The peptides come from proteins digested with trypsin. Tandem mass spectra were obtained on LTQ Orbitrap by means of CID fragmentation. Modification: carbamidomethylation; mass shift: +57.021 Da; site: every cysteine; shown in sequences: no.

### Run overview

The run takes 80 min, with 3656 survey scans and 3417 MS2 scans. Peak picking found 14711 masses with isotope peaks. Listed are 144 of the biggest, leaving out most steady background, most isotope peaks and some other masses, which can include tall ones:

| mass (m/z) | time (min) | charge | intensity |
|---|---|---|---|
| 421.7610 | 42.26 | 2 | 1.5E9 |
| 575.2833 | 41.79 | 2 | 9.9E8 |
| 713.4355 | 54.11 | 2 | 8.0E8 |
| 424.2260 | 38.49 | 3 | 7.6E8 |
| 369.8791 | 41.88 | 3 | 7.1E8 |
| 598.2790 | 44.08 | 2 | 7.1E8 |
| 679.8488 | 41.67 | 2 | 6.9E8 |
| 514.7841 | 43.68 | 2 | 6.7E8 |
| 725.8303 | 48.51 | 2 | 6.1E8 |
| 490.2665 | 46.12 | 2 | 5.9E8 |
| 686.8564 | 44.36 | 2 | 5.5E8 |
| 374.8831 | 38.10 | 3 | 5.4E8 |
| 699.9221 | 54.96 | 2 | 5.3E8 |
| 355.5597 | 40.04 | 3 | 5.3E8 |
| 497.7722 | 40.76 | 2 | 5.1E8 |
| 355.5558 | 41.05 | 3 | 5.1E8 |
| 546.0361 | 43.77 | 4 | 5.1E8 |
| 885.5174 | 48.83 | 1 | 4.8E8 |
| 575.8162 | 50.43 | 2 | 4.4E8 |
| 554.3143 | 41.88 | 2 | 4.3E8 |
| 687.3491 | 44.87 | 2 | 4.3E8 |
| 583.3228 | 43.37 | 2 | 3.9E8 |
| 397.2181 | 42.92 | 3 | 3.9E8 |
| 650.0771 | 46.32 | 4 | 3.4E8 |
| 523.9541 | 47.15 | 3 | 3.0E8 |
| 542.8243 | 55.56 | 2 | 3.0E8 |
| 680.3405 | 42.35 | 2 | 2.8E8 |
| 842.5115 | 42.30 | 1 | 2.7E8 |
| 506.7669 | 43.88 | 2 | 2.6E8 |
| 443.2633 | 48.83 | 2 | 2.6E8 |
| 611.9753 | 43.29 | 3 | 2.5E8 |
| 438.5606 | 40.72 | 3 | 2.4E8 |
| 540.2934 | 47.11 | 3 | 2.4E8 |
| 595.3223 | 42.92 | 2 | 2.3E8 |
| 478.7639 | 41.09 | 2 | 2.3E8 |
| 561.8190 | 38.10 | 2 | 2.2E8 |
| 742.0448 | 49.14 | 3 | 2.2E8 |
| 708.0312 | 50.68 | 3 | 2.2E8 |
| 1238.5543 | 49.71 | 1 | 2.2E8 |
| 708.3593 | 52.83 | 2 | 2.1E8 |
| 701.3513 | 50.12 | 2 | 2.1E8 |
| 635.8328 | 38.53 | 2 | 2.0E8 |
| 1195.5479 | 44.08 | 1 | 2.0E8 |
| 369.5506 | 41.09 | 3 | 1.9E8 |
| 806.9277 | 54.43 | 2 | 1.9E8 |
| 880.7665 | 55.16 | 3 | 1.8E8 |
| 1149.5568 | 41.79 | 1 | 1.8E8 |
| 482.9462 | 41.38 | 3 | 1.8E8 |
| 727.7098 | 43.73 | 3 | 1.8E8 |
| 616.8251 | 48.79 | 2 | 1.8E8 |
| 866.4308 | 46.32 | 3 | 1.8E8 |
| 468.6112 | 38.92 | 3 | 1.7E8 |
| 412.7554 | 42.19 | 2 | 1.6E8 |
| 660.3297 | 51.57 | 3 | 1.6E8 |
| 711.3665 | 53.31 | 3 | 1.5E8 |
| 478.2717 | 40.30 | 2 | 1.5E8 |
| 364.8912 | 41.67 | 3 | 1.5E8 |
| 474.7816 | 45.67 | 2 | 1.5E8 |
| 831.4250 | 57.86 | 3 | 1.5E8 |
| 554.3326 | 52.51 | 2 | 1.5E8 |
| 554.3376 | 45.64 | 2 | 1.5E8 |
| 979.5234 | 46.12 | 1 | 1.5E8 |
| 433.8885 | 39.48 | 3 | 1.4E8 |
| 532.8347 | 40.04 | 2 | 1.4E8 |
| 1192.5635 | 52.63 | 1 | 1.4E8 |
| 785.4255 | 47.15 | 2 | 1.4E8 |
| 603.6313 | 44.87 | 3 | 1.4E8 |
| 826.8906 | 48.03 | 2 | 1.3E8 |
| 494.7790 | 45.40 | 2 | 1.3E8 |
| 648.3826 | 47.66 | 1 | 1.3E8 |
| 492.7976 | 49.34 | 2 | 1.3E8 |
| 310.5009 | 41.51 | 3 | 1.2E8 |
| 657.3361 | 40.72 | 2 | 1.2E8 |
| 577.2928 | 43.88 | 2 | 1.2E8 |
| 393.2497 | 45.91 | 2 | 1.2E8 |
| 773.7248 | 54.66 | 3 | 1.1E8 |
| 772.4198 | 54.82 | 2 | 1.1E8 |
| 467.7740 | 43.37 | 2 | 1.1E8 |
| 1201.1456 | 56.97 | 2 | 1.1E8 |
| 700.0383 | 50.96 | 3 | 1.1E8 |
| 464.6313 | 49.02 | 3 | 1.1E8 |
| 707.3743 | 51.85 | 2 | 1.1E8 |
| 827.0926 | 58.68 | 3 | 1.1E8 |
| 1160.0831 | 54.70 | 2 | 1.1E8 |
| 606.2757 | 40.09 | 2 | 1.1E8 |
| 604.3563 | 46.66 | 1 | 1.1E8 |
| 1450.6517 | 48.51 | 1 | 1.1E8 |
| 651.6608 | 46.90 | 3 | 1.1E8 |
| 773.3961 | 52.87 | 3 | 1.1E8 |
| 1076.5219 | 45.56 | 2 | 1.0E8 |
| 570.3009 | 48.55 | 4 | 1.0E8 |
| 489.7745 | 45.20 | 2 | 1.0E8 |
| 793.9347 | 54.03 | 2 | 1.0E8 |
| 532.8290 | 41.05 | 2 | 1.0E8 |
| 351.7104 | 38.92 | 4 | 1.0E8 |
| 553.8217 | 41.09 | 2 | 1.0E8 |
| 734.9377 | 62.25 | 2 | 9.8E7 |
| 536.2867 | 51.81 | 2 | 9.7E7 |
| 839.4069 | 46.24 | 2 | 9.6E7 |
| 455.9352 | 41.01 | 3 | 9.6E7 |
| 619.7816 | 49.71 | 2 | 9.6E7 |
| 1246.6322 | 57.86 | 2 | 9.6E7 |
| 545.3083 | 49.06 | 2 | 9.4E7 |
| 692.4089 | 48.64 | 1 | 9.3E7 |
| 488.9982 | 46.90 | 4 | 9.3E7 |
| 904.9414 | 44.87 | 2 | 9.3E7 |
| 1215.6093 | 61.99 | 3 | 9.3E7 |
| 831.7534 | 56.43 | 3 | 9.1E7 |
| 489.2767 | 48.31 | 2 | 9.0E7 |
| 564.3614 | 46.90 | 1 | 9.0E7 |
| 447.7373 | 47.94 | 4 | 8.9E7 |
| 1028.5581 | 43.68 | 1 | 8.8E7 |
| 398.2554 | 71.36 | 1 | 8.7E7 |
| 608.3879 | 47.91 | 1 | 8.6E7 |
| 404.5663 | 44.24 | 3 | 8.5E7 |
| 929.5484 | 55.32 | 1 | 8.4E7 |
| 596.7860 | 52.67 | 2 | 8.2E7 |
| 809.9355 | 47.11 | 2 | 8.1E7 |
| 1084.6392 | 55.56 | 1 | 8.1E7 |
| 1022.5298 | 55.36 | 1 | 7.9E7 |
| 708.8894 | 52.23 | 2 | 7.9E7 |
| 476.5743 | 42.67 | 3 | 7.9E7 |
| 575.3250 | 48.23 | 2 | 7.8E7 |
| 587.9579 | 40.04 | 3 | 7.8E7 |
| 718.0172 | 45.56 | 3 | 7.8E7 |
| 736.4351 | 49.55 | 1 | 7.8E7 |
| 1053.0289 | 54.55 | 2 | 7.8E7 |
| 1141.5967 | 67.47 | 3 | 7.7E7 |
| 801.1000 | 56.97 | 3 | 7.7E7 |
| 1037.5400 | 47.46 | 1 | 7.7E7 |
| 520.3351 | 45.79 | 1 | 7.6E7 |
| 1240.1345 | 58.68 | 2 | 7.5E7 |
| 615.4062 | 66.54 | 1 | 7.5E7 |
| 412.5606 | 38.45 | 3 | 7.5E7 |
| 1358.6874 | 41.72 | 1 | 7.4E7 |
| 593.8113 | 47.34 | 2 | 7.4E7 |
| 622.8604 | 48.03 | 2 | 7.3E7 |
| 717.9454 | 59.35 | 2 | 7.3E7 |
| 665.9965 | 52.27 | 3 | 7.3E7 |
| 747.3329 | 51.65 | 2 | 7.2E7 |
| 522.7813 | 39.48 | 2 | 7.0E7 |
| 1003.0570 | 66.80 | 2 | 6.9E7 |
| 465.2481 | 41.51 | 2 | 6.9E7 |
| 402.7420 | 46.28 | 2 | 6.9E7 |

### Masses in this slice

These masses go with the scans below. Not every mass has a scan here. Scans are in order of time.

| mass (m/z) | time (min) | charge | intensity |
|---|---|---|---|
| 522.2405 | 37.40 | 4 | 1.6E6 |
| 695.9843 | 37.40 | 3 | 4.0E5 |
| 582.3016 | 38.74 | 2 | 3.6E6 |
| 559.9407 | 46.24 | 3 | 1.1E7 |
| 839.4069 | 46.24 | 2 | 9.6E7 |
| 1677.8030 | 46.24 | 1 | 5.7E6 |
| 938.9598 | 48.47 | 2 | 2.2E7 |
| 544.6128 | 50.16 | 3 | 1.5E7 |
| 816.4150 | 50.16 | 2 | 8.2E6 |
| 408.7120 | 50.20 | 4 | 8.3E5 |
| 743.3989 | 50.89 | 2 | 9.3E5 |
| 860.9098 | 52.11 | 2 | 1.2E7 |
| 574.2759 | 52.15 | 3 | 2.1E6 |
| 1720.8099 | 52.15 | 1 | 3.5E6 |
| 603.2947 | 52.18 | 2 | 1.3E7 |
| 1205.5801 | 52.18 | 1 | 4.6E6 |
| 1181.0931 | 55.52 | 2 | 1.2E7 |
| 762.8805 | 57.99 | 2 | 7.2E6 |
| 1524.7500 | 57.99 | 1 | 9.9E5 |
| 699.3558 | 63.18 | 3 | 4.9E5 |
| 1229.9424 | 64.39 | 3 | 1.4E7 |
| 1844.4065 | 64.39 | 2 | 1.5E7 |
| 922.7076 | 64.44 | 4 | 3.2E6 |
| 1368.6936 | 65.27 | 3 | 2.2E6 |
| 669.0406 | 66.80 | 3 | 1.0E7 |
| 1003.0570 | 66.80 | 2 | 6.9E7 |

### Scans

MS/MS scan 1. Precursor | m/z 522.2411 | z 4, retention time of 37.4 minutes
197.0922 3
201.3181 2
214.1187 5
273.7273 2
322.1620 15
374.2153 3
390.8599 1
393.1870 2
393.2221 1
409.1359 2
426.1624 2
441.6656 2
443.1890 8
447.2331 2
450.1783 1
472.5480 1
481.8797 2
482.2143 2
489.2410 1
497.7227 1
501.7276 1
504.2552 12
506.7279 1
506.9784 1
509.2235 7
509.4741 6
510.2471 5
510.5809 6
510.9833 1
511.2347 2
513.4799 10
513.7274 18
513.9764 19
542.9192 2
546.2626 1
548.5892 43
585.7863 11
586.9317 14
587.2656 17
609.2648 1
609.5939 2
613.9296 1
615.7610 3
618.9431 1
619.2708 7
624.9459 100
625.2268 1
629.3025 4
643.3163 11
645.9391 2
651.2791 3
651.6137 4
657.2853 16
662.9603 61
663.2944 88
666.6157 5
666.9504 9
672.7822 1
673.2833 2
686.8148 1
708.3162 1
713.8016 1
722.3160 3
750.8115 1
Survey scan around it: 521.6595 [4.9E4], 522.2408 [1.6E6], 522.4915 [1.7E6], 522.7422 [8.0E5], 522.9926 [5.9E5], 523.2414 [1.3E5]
Fragment assignments: 374.2153 y3 | 489.2410 y4 | 546.2626 y5 | 643.3163 y6 | 322.1620 y6^2 | 447.2331 y8^2 | 504.2552 y9^2 | 585.7863 y10^2 | 390.8599 y10^3 | 629.3025 y11^2 | 686.8148 y12^2 | 510.2471 y13^3 | 548.5892 y14^3 | 586.9317 y15^3 | 624.9459 y16^3 | 662.9603 y17^3 | 214.1187 b2 | 443.1890 b4 | 722.3160 b12^2 | 481.8797 b12^3 | 197.0922 b2-NH3 | 426.1624 b4-NH3 | 450.1783 b8-NH3^2 | 713.8016 b12-NH3^2 | 482.2143 b12^3 M+1 | 510.5809 y13^3 M+1 | 587.2656 y15^3 M+1 | 663.2944 y17^3 M+1
Call: VNNDDRDSYNLHPGDAQR
Estimated confidence: 0.99

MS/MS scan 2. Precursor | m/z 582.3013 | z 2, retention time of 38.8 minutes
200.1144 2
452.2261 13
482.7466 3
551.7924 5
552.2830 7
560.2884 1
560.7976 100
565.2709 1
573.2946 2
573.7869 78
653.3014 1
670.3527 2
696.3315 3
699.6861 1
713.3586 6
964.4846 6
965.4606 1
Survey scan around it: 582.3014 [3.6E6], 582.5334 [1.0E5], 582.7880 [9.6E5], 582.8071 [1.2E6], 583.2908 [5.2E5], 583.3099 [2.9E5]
Fragment assignments: 452.2261 y4 | 653.3014 y6 | 964.4846 y9 | 482.7466 y9^2 | 200.1144 b1 | 573.2946 prec-H2O^2 | 573.7869 prec-NH3^2
Call: [Carbamyl]-RPTISNGYGR
Estimated confidence: 0.35

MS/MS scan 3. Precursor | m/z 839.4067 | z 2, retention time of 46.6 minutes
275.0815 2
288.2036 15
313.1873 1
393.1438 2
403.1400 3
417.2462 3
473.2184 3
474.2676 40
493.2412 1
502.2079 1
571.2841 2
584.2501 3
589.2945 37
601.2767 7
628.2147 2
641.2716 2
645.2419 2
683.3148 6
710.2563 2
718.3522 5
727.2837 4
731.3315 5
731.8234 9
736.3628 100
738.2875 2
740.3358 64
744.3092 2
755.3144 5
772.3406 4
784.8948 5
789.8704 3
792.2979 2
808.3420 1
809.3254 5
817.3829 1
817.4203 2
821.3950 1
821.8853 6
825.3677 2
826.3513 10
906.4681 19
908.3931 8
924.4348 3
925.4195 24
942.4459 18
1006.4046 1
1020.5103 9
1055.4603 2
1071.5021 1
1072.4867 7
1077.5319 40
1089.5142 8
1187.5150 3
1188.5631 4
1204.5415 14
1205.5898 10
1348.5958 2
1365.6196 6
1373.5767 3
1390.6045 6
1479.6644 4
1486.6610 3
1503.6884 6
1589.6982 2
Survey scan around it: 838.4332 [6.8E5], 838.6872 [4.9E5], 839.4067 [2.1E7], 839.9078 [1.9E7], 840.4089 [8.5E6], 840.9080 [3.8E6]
Fragment assignments: 288.2036 y2 | 417.2462 y3 | 474.2676 y4 | 589.2945 y5 | 736.3628 y6 | 906.4681 y8 | 1020.5103 y9 | 1077.5319 y10 | 1205.5898 y11 | 1365.6196 y12 | 683.3148 y12^2 | 1479.6644 y13 | 740.3358 y13^2 | 789.8704 y14^2 | 313.1873 b3 | 473.2184 b4 | 601.2767 b5 | 772.3406 b7 | 942.4459 b9 | 1089.5142 b10 | 1204.5415 b11 | 1390.6045 b13 | 1503.6884 b14 | 571.2841 y5-H2O | 718.3522 y6-H2O | 817.4203 y7-H2O | 1188.5631 y11-NH3 | 1348.5958 y12-NH3 | 731.3315 y13-H2O^2 | 731.8234 y13-NH3^2 | 584.2501 b5-NH3 | 641.2716 b6-NH3 | 755.3144 b7-NH3 | 825.3677 b8-H2O | 826.3513 b8-NH3 | 924.4348 b9-H2O | 925.4195 b9-NH3 | 1071.5021 b10-H2O | 1072.4867 b10-NH3 | 1187.5150 b11-NH3 | 1373.5767 b13-NH3 | 1486.6610 b14-NH3 | 275.0815 NC internal | 403.1400 NCQ internal | 502.2079 VNCQ internal
Call: VVNCQGNAVFDGELR
Estimated confidence: 0.99

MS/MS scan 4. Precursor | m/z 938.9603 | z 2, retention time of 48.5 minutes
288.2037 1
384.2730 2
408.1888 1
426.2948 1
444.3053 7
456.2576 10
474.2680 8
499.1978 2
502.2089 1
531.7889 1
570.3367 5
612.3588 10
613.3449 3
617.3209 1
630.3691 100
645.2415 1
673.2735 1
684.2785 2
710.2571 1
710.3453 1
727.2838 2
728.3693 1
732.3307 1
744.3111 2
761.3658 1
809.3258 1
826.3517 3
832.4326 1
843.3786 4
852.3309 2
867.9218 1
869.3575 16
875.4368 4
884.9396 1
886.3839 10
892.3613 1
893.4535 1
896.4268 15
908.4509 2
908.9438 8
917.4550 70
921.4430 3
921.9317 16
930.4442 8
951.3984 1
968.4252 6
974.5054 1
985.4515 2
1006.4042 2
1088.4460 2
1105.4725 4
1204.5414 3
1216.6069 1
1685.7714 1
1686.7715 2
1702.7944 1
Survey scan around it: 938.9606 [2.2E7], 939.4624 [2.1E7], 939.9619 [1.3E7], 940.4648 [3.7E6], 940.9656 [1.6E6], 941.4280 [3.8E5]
Fragment assignments: 444.3053 y3 | 630.3691 y5 | 531.7889 y9^2 | 617.3209 y11^2 | 761.3658 y13^2 | 867.9218 y15^2 | 886.3839 b8 | 985.4515 b9 | 1702.7944 b15 | 426.2948 y3-H2O | 612.3588 y5-H2O | 613.3449 y5-NH3 | 728.3693 y6-NH3 | 875.4368 y7-NH3 | 974.5054 y8-NH3 | 1216.6069 y11-NH3 | 499.1978 b4-NH3 | 684.2785 b6-NH3 | 869.3575 b8-NH3 | 968.4252 b9-NH3 | 1685.7714 b15-NH3 | 930.4442 prec-NH3^2 | 456.2576 GELR internal | 502.2089 VNCQ internal | 1686.7715 b15-NH3 M+1
Call: [Carbamyl]-VVNCQGNAVFDGELRR
Estimated confidence: 0.50

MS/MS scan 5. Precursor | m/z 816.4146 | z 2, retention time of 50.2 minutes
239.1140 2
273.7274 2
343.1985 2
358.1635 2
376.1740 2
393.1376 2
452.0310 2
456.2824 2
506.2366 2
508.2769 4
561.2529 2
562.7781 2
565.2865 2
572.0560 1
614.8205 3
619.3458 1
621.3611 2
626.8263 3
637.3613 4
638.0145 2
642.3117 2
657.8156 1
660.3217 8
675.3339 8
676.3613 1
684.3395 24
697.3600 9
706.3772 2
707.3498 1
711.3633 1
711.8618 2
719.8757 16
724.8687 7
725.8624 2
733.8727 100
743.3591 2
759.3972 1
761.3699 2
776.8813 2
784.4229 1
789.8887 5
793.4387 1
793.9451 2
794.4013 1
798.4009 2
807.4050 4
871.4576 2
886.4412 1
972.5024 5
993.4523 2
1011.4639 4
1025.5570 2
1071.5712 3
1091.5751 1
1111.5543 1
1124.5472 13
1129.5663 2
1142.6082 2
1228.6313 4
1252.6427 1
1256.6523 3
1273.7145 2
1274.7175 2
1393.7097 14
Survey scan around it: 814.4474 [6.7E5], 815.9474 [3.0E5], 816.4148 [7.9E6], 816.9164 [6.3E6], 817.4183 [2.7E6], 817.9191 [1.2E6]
Fragment assignments: 508.2769 y4 | 621.3611 y5 | 784.4229 y6 | 871.4576 y7 | 972.5024 y8 | 1071.5712 y9 | 1142.6082 y10 | 1256.6523 y11 | 1393.7097 y12 | 697.3600 y12^2 | 239.1140 b2 | 376.1740 b3 | 561.2529 b5 | 660.3217 b6 | 761.3699 b7 | 1011.4639 b9 | 506.2366 b9^2 | 1124.5472 b10 | 562.7781 b10^2 | 1252.6427 b11 | 626.8263 b11^2 | 684.3395 b12^2 | 733.8727 b13^2 | 358.1635 b3-H2O | 642.3117 b6-H2O | 743.3591 b7-H2O | 993.4523 b9-H2O | 675.3339 b12-H2O^2 | 724.8687 b13-H2O^2 | 807.4050 prec-H2O^2 | 343.1985 KDV internal | 456.2824 LKDV internal
Call: THHNAVTSYLKDVF
Estimated confidence: 0.99

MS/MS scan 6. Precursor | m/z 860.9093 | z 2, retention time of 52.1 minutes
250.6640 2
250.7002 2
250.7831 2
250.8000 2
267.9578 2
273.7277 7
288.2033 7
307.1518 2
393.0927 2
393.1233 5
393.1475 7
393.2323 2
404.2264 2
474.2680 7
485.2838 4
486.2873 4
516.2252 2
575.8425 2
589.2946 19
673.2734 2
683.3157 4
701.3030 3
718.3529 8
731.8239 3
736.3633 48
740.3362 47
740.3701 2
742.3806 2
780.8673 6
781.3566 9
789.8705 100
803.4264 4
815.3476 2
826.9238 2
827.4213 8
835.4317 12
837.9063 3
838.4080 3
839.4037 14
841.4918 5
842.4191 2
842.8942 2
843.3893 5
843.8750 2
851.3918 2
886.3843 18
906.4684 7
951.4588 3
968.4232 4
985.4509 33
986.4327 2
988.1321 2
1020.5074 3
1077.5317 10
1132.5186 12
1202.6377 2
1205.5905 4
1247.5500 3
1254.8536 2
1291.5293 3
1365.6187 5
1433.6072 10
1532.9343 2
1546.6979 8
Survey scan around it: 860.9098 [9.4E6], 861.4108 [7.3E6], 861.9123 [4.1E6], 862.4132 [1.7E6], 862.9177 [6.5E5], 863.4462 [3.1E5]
Compared with scan 3, the neutral mass is about 43.01 Da heavier. The peaks in common include that scan's y8, y9, y10, y11, y12, y12^2, y13^2 and y14^2. Moved by the same mass: scan 3's b4 to 516.2252, b7 to 815.3476, b9 to 985.4509, b10 to 1132.5186, b11 to 1247.5500.
Fragment assignments: 288.2033 y2 | 474.2680 y4 | 589.2946 y5 | 736.3633 y6 | 835.4317 y7 | 906.4684 y8 | 1020.5074 y9 | 1077.5317 y10 | 1205.5905 y11 | 1365.6187 y12 | 683.3157 y12^2 | 740.3362 y13^2 | 789.8705 y14^2 | 516.2252 b4 | 701.3030 b6 | 815.3476 b7 | 886.3843 b8 | 985.4509 b9 | 1132.5186 b10 | 1247.5500 b11 | 1433.6072 b13 | 1546.6979 b14 | 718.3529 y6-H2O | 731.8239 y13-NH3^2 | 780.8673 y14-H2O^2 | 781.3566 y14-NH3^2 | 968.4232 b9-NH3
Call: [Carbamyl]-VVNCQGNAVFDGELR
Estimated confidence: 0.85

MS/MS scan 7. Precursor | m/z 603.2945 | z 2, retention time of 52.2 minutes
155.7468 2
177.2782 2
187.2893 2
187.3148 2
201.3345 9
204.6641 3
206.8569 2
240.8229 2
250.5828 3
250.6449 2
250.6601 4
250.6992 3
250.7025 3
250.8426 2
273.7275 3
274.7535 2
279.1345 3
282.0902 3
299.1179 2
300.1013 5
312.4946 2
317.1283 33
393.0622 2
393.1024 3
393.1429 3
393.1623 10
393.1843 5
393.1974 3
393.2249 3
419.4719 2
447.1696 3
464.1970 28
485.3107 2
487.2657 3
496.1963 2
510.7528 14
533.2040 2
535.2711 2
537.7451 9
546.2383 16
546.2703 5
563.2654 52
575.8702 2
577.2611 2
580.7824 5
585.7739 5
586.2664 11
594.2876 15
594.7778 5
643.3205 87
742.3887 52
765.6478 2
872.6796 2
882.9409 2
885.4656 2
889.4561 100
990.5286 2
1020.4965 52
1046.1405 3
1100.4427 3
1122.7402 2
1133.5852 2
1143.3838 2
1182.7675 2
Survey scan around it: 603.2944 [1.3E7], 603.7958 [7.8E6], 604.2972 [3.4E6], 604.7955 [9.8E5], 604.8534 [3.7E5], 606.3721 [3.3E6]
Fragment assignments: 546.2703 y4 | 643.3205 y5 | 742.3887 y6 | 889.4561 y7 | 1020.4965 y8 | 510.7528 y8^2 | 317.1283 b3 | 464.1970 b4 | 563.2654 b5 | 537.7451 b9^2 | 299.1179 b3-H2O | 300.1013 b3-NH3 | 447.1696 b4-NH3 | 546.2383 b5-NH3 | 535.2711 a5 | 594.2876 prec-H2O^2 | 594.7778 prec-NH3^2
Call: NAMFVPHYNL
Estimated confidence: 0.99

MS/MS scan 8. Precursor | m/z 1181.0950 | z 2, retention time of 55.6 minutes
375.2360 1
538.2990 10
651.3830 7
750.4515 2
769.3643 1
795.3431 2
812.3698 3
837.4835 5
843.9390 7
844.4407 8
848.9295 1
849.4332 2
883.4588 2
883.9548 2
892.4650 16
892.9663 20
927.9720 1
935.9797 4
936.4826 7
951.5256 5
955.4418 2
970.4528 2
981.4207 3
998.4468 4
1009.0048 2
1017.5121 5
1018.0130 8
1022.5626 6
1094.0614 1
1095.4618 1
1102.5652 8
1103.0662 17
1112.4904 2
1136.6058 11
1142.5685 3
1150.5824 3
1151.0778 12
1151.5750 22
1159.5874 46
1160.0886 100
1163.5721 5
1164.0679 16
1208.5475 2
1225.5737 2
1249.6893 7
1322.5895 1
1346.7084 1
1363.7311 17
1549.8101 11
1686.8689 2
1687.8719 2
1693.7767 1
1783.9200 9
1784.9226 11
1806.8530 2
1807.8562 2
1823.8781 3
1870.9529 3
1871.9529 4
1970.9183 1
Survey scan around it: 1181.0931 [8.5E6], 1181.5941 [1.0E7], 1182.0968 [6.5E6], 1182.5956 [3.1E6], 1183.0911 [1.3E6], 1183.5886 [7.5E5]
Fragment assignments: nothing assigned
Call: none found

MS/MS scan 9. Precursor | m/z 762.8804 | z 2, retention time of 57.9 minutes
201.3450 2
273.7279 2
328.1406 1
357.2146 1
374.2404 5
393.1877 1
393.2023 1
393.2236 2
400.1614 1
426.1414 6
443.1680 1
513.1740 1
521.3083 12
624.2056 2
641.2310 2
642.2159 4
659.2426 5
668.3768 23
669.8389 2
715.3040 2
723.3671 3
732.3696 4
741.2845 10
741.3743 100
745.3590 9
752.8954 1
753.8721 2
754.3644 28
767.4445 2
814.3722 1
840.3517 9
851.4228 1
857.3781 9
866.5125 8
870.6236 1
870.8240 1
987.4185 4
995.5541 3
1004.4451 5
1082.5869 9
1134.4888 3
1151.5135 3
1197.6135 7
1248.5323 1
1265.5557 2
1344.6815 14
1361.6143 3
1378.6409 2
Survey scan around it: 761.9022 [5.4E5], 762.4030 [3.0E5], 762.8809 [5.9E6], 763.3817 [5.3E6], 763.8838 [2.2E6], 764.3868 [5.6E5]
Fragment assignments: 374.2404 y3 | 521.3083 y4 | 668.3768 y5 | 767.4445 y6 | 866.5125 y7 | 995.5541 y8 | 1082.5869 y9 | 1197.6135 y10 | 1344.6815 y11 | 328.1406 b2 | 443.1680 b3 | 659.2426 b5 | 857.3781 b7 | 1004.4451 b8 | 1151.5135 b9 | 1265.5557 b10 | 1378.6409 b11 | 357.2146 y3-NH3 | 641.2310 b5-H2O | 1248.5323 b10-NH3 | 1361.6143 b11-NH3 | 753.8721 prec-H2O^2 | 754.3644 prec-NH3^2
Call: [Carbamyl]-HFDSEVVFFNIK
Estimated confidence: 0.85

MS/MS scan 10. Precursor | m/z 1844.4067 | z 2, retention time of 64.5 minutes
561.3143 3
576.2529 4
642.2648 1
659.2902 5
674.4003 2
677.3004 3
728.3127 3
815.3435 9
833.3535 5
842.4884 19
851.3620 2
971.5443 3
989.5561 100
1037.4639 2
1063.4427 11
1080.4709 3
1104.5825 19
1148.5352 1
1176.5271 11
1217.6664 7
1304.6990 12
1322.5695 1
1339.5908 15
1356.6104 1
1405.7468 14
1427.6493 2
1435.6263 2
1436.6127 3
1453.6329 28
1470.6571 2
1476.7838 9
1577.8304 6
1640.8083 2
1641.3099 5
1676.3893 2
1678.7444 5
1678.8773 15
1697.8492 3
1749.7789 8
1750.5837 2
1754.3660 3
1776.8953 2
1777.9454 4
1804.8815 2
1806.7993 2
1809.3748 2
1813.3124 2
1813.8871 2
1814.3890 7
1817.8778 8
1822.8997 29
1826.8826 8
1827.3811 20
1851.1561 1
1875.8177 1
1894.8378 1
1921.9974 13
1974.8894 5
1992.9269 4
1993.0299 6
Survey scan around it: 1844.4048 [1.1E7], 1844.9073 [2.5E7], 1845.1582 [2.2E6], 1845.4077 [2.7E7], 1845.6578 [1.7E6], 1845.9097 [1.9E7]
Fragment assignments: 561.3143 y4 | 674.4003 y5 | 842.4884 y7 | 989.5561 y8 | 1104.5825 y9 | 1217.6664 y10 | 1304.6990 y11 | 1405.7468 y12 | 1476.7838 y13 | 1577.8304 y14 | 1678.8773 y15 | 1777.9454 y16 | 1921.9974 y18 | 1993.0299 y19 | 1640.8083 y31^2 | 1754.3660 y33^2 | 1080.4709 b10 | 1356.6104 b12 | 1470.6571 b13 | 971.5443 y8-H2O | 576.2529 b5-NH3 | 677.3004 b6-NH3 | 851.3620 b8-NH3 | 1063.4427 b10-NH3 | 1176.5271 b11-NH3 | 1339.5908 b12-NH3 | 1453.6329 b13-NH3 | 1678.7444 b15-NH3 | 1749.7789 b16-NH3 | 1806.7993 b17-NH3 | 1641.3099 y31^2 M+1
Call: [Carbamyl]-HNIGQTSSPDIYNPQAGSVTTATSLDFPALSWLR
Estimated confidence: 0.85

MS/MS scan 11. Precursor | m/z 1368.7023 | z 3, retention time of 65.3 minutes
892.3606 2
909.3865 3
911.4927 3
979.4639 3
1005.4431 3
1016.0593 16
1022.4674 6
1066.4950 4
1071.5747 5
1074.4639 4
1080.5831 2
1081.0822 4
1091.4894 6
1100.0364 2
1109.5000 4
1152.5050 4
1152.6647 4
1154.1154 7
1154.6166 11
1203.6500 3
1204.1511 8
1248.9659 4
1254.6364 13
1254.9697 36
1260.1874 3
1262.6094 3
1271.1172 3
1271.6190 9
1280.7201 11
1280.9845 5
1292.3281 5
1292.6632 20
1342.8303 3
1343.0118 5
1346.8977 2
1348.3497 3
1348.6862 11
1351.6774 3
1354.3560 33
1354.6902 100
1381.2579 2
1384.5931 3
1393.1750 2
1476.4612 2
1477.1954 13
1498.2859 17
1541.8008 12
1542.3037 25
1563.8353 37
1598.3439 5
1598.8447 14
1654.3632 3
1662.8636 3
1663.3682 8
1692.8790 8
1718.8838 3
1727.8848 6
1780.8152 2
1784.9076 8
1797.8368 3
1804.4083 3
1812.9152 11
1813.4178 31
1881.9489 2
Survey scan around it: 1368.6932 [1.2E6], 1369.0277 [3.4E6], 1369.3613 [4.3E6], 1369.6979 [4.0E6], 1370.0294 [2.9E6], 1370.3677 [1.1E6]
Fragment assignments: 1152.6647 y10 | 1280.7201 y12 | 1563.8353 y15 | 1692.8790 y16 | 1016.0593 y19^2 | 1080.5831 y20^2 | 1154.1154 y21^2 | 1203.6500 y22^2 | 1260.1874 y23^2 | 1498.2859 y27^2 | 1541.8008 y28^2 | 1598.3439 y29^2 | 1662.8636 y30^2 | 1812.9152 y33^2 | 1254.6364 y34^3 | 1292.3281 y35^3 | 909.3865 b7 | 1022.4674 b8 | 1109.5000 b9 | 1797.8368 b15 | 1271.1172 b21^2 | 1071.5747 y20-H2O^2 | 1654.3632 y30-NH3^2 | 1718.8838 y31-NH3^2 | 1804.4083 y33-NH3^2 | 892.3606 b7-NH3 | 1005.4431 b8-NH3 | 1091.4894 b9-H2O | 1780.8152 b15-NH3 | 1262.6094 b21-NH3^2 | 1081.0822 y20^2 M+1 | 1154.6166 y21^2 M+1 | 1204.1511 y22^2 M+1 | 1254.9697 y34^3 M+1 | 1271.6190 b21^2 M+1 | 1292.6632 y35^3 M+1 | 1542.3037 y28^2 M+1 | 1598.8447 y29^2 M+1 | 1663.3682 y30^2 M+1 | 1813.4178 y33^2 M+1
Call: [Carbamyl]-WLHGNEELSPESYLVFEPLKEPGEGATTYLVTSVLR
Estimated confidence: 0.30

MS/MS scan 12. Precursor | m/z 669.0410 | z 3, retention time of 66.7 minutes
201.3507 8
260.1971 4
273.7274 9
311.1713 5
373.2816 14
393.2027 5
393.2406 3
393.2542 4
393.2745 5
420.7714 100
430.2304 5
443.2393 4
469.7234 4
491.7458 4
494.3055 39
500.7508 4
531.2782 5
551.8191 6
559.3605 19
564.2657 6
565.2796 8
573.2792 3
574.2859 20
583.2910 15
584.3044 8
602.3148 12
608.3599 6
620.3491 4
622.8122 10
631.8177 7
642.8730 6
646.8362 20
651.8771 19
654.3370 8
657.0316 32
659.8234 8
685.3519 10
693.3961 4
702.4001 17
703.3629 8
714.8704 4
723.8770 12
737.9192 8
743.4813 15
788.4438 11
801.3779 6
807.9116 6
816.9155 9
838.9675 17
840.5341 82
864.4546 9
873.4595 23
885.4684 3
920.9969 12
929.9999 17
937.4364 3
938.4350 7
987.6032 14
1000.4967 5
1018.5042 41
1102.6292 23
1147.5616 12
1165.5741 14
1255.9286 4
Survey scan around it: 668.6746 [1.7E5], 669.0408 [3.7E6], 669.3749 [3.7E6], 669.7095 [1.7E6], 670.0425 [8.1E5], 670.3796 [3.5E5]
Fragment assignments: 260.1971 y2 | 373.2816 y3 | 559.3605 y4 | 743.4813 y6 | 840.5341 y7 | 420.7714 y7^2 | 987.6032 y8 | 494.3055 y8^2 | 1102.6292 y9 | 551.8191 y9^2 | 608.3599 y10^2 | 651.8771 y11^2 | 702.4001 y12^2 | 737.9192 y13^2 | 788.4438 y14^2 | 838.9675 y15^2 | 430.2304 b5 | 531.2782 b6 | 602.3148 b7 | 703.3629 b8 | 1018.5042 b11 | 1165.5741 b12 | 642.8730 y11-H2O^2 | 693.3961 y12-H2O^2 | 311.1713 b4-H2O | 584.3044 b7-H2O | 685.3519 b8-H2O | 885.4684 b10-H2O | 1000.4967 b11-H2O | 1147.5616 b12-H2O
Call: AGSITTATSLDFPALWLLK
Estimated confidence: 0.99

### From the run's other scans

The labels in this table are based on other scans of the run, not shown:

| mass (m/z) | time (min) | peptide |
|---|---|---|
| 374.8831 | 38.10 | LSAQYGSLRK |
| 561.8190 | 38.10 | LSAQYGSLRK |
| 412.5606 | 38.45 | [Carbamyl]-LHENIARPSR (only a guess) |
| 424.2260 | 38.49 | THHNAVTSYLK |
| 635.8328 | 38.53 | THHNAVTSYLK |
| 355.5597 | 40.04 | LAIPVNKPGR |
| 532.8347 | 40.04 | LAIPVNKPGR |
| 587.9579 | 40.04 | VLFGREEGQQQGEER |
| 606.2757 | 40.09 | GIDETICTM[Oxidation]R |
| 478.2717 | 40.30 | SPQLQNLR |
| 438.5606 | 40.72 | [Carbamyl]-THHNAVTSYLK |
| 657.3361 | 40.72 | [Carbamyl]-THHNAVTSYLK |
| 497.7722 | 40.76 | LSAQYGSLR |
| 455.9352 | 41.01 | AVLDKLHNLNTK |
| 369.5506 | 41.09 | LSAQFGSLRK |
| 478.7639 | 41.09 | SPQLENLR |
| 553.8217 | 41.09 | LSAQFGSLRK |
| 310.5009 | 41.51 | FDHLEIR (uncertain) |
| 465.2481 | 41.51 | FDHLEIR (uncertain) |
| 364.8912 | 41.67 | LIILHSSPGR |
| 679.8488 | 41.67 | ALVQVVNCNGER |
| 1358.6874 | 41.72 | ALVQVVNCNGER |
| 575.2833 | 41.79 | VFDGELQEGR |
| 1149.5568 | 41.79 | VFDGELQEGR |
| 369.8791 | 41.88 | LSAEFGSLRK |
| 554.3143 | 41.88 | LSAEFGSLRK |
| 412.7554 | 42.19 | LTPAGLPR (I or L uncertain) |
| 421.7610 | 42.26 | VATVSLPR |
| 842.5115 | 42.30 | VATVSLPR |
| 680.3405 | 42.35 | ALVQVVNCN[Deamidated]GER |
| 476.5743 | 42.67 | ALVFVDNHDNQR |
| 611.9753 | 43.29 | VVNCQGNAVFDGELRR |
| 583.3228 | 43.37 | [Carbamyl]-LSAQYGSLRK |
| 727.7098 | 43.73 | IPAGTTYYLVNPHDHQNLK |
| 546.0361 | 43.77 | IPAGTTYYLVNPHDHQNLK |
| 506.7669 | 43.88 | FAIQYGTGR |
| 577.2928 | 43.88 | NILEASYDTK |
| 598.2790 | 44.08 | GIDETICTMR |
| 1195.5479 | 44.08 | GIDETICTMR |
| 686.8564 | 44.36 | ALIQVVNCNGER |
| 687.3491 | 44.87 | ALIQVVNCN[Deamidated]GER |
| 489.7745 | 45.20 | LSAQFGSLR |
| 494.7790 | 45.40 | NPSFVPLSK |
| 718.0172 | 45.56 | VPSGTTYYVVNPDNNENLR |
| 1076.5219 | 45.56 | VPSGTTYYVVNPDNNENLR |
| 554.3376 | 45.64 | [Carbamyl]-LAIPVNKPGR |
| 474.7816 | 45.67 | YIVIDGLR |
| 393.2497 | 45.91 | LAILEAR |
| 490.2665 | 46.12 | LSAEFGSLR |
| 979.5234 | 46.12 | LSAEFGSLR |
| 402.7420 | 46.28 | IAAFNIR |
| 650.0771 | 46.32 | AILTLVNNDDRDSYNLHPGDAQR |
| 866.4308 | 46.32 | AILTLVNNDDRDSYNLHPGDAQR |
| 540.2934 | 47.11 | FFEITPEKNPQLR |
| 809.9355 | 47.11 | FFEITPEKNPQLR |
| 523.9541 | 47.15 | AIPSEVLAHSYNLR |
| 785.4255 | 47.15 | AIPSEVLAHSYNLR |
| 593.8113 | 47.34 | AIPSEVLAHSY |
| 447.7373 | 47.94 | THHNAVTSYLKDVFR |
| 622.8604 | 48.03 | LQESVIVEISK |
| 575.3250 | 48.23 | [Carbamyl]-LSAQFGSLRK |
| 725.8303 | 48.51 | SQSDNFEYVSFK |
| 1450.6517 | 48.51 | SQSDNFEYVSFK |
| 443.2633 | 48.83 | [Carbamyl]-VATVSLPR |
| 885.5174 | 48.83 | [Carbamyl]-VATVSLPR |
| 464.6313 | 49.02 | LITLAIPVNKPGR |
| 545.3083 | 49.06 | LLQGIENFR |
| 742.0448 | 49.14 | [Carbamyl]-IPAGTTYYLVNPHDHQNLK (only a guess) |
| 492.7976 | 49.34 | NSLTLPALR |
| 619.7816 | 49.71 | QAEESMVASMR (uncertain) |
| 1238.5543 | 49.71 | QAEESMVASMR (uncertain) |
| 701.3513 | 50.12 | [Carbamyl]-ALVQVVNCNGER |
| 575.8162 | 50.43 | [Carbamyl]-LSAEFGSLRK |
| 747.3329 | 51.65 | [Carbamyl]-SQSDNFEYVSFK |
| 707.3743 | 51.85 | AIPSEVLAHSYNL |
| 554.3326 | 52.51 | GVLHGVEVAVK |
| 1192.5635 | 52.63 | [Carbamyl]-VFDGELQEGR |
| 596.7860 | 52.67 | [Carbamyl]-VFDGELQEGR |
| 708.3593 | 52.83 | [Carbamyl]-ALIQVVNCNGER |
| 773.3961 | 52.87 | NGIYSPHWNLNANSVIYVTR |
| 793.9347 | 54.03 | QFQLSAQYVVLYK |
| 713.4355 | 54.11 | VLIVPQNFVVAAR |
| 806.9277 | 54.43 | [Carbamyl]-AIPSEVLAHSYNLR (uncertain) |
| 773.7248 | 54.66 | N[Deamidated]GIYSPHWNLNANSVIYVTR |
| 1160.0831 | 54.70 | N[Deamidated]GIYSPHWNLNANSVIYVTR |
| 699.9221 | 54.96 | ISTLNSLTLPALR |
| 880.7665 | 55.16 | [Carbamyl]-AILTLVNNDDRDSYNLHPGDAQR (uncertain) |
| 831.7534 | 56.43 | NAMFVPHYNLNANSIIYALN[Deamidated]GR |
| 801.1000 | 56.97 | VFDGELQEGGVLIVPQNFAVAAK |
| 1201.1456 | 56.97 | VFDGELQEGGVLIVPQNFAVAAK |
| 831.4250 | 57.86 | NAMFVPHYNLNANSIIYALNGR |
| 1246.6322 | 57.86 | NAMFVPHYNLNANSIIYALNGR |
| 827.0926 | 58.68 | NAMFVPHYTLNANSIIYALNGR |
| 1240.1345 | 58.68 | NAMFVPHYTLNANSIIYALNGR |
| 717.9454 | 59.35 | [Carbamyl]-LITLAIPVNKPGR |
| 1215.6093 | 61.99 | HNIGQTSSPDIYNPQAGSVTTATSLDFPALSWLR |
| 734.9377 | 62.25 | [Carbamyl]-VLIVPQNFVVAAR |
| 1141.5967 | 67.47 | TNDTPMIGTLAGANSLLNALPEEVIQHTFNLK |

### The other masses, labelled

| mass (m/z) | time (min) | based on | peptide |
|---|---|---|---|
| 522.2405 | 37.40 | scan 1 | VNNDDRDSYNLHPGDAQR |
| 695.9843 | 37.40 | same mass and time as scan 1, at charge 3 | VNNDDRDSYNLHPGDAQR |
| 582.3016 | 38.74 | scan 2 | [Carbamyl]-RPTISNGYGR (only a guess) |
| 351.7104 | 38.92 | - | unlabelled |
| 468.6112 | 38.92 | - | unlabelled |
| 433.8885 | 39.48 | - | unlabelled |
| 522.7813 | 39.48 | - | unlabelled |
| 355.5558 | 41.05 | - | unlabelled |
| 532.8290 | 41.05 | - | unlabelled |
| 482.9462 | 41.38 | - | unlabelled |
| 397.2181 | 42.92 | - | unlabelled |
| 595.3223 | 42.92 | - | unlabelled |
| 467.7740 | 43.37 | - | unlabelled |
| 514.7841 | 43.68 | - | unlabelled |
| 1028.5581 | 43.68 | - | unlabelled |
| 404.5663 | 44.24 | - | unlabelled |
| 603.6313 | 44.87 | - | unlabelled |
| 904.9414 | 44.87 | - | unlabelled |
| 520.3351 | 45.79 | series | likely an ethoxylated polymer, one of a series with steps of C2H4O |
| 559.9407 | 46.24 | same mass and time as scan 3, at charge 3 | VVNCQGNAVFDGELR |
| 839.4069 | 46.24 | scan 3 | VVNCQGNAVFDGELR |
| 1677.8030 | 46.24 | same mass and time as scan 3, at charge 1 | VVNCQGNAVFDGELR |
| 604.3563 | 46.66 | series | likely an ethoxylated polymer, one of a series with steps of C2H4O |
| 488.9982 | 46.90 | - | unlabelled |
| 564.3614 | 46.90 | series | likely an ethoxylated polymer, one of a series with steps of C2H4O |
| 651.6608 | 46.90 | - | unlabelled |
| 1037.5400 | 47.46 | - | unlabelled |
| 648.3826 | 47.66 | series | likely an ethoxylated polymer, one of a series with steps of C2H4O |
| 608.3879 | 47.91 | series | likely an ethoxylated polymer, one of a series with steps of C2H4O |
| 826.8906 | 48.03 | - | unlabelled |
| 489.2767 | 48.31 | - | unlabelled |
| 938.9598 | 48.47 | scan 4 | [Carbamyl]-VVNCQGNAVFDGELRR (only a guess) |
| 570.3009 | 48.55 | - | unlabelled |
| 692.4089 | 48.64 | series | likely an ethoxylated polymer, one of a series with steps of C2H4O |
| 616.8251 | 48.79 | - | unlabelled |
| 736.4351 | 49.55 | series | likely an ethoxylated polymer, one of a series with steps of C2H4O |
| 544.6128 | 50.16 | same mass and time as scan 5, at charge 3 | THHNAVTSYLKDVF |
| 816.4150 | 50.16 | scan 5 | THHNAVTSYLKDVF |
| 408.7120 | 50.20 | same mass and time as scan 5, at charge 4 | THHNAVTSYLKDVF |
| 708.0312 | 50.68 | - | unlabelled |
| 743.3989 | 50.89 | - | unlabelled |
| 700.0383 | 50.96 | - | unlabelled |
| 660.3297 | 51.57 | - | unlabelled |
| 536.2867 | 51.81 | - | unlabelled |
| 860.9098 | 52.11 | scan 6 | [Carbamyl]-VVNCQGNAVFDGELR |
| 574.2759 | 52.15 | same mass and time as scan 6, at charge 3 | [Carbamyl]-VVNCQGNAVFDGELR |
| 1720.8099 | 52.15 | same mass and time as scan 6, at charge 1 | [Carbamyl]-VVNCQGNAVFDGELR |
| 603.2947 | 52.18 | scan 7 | NAMFVPHYNL |
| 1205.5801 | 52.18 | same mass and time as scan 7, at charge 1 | NAMFVPHYNL |
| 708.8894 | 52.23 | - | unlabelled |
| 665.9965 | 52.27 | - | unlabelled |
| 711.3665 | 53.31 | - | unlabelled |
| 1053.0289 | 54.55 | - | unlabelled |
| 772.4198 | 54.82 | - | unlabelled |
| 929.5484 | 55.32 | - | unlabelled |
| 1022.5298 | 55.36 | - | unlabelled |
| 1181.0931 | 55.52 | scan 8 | unlabelled |
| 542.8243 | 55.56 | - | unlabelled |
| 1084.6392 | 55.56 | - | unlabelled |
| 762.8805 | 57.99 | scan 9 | [Carbamyl]-HFDSEVVFFNIK |
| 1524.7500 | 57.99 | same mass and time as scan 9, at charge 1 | [Carbamyl]-HFDSEVVFFNIK |
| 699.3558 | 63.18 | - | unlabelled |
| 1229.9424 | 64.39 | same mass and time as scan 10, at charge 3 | [Carbamyl]-HNIGQTSSPDIYNPQAGSVTTATSLDFPALSWLR |
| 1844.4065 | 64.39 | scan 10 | [Carbamyl]-HNIGQTSSPDIYNPQAGSVTTATSLDFPALSWLR |
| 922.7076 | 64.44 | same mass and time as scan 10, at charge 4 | [Carbamyl]-HNIGQTSSPDIYNPQAGSVTTATSLDFPALSWLR |
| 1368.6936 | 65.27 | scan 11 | [Carbamyl]-WLHGNEELSPESYLVFEPLKEPGEGATTYLVTSVLR (only a guess) |
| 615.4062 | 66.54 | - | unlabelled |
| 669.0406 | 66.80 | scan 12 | AGSITTATSLDFPALWLLK |
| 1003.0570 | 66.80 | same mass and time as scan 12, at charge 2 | AGSITTATSLDFPALWLLK |
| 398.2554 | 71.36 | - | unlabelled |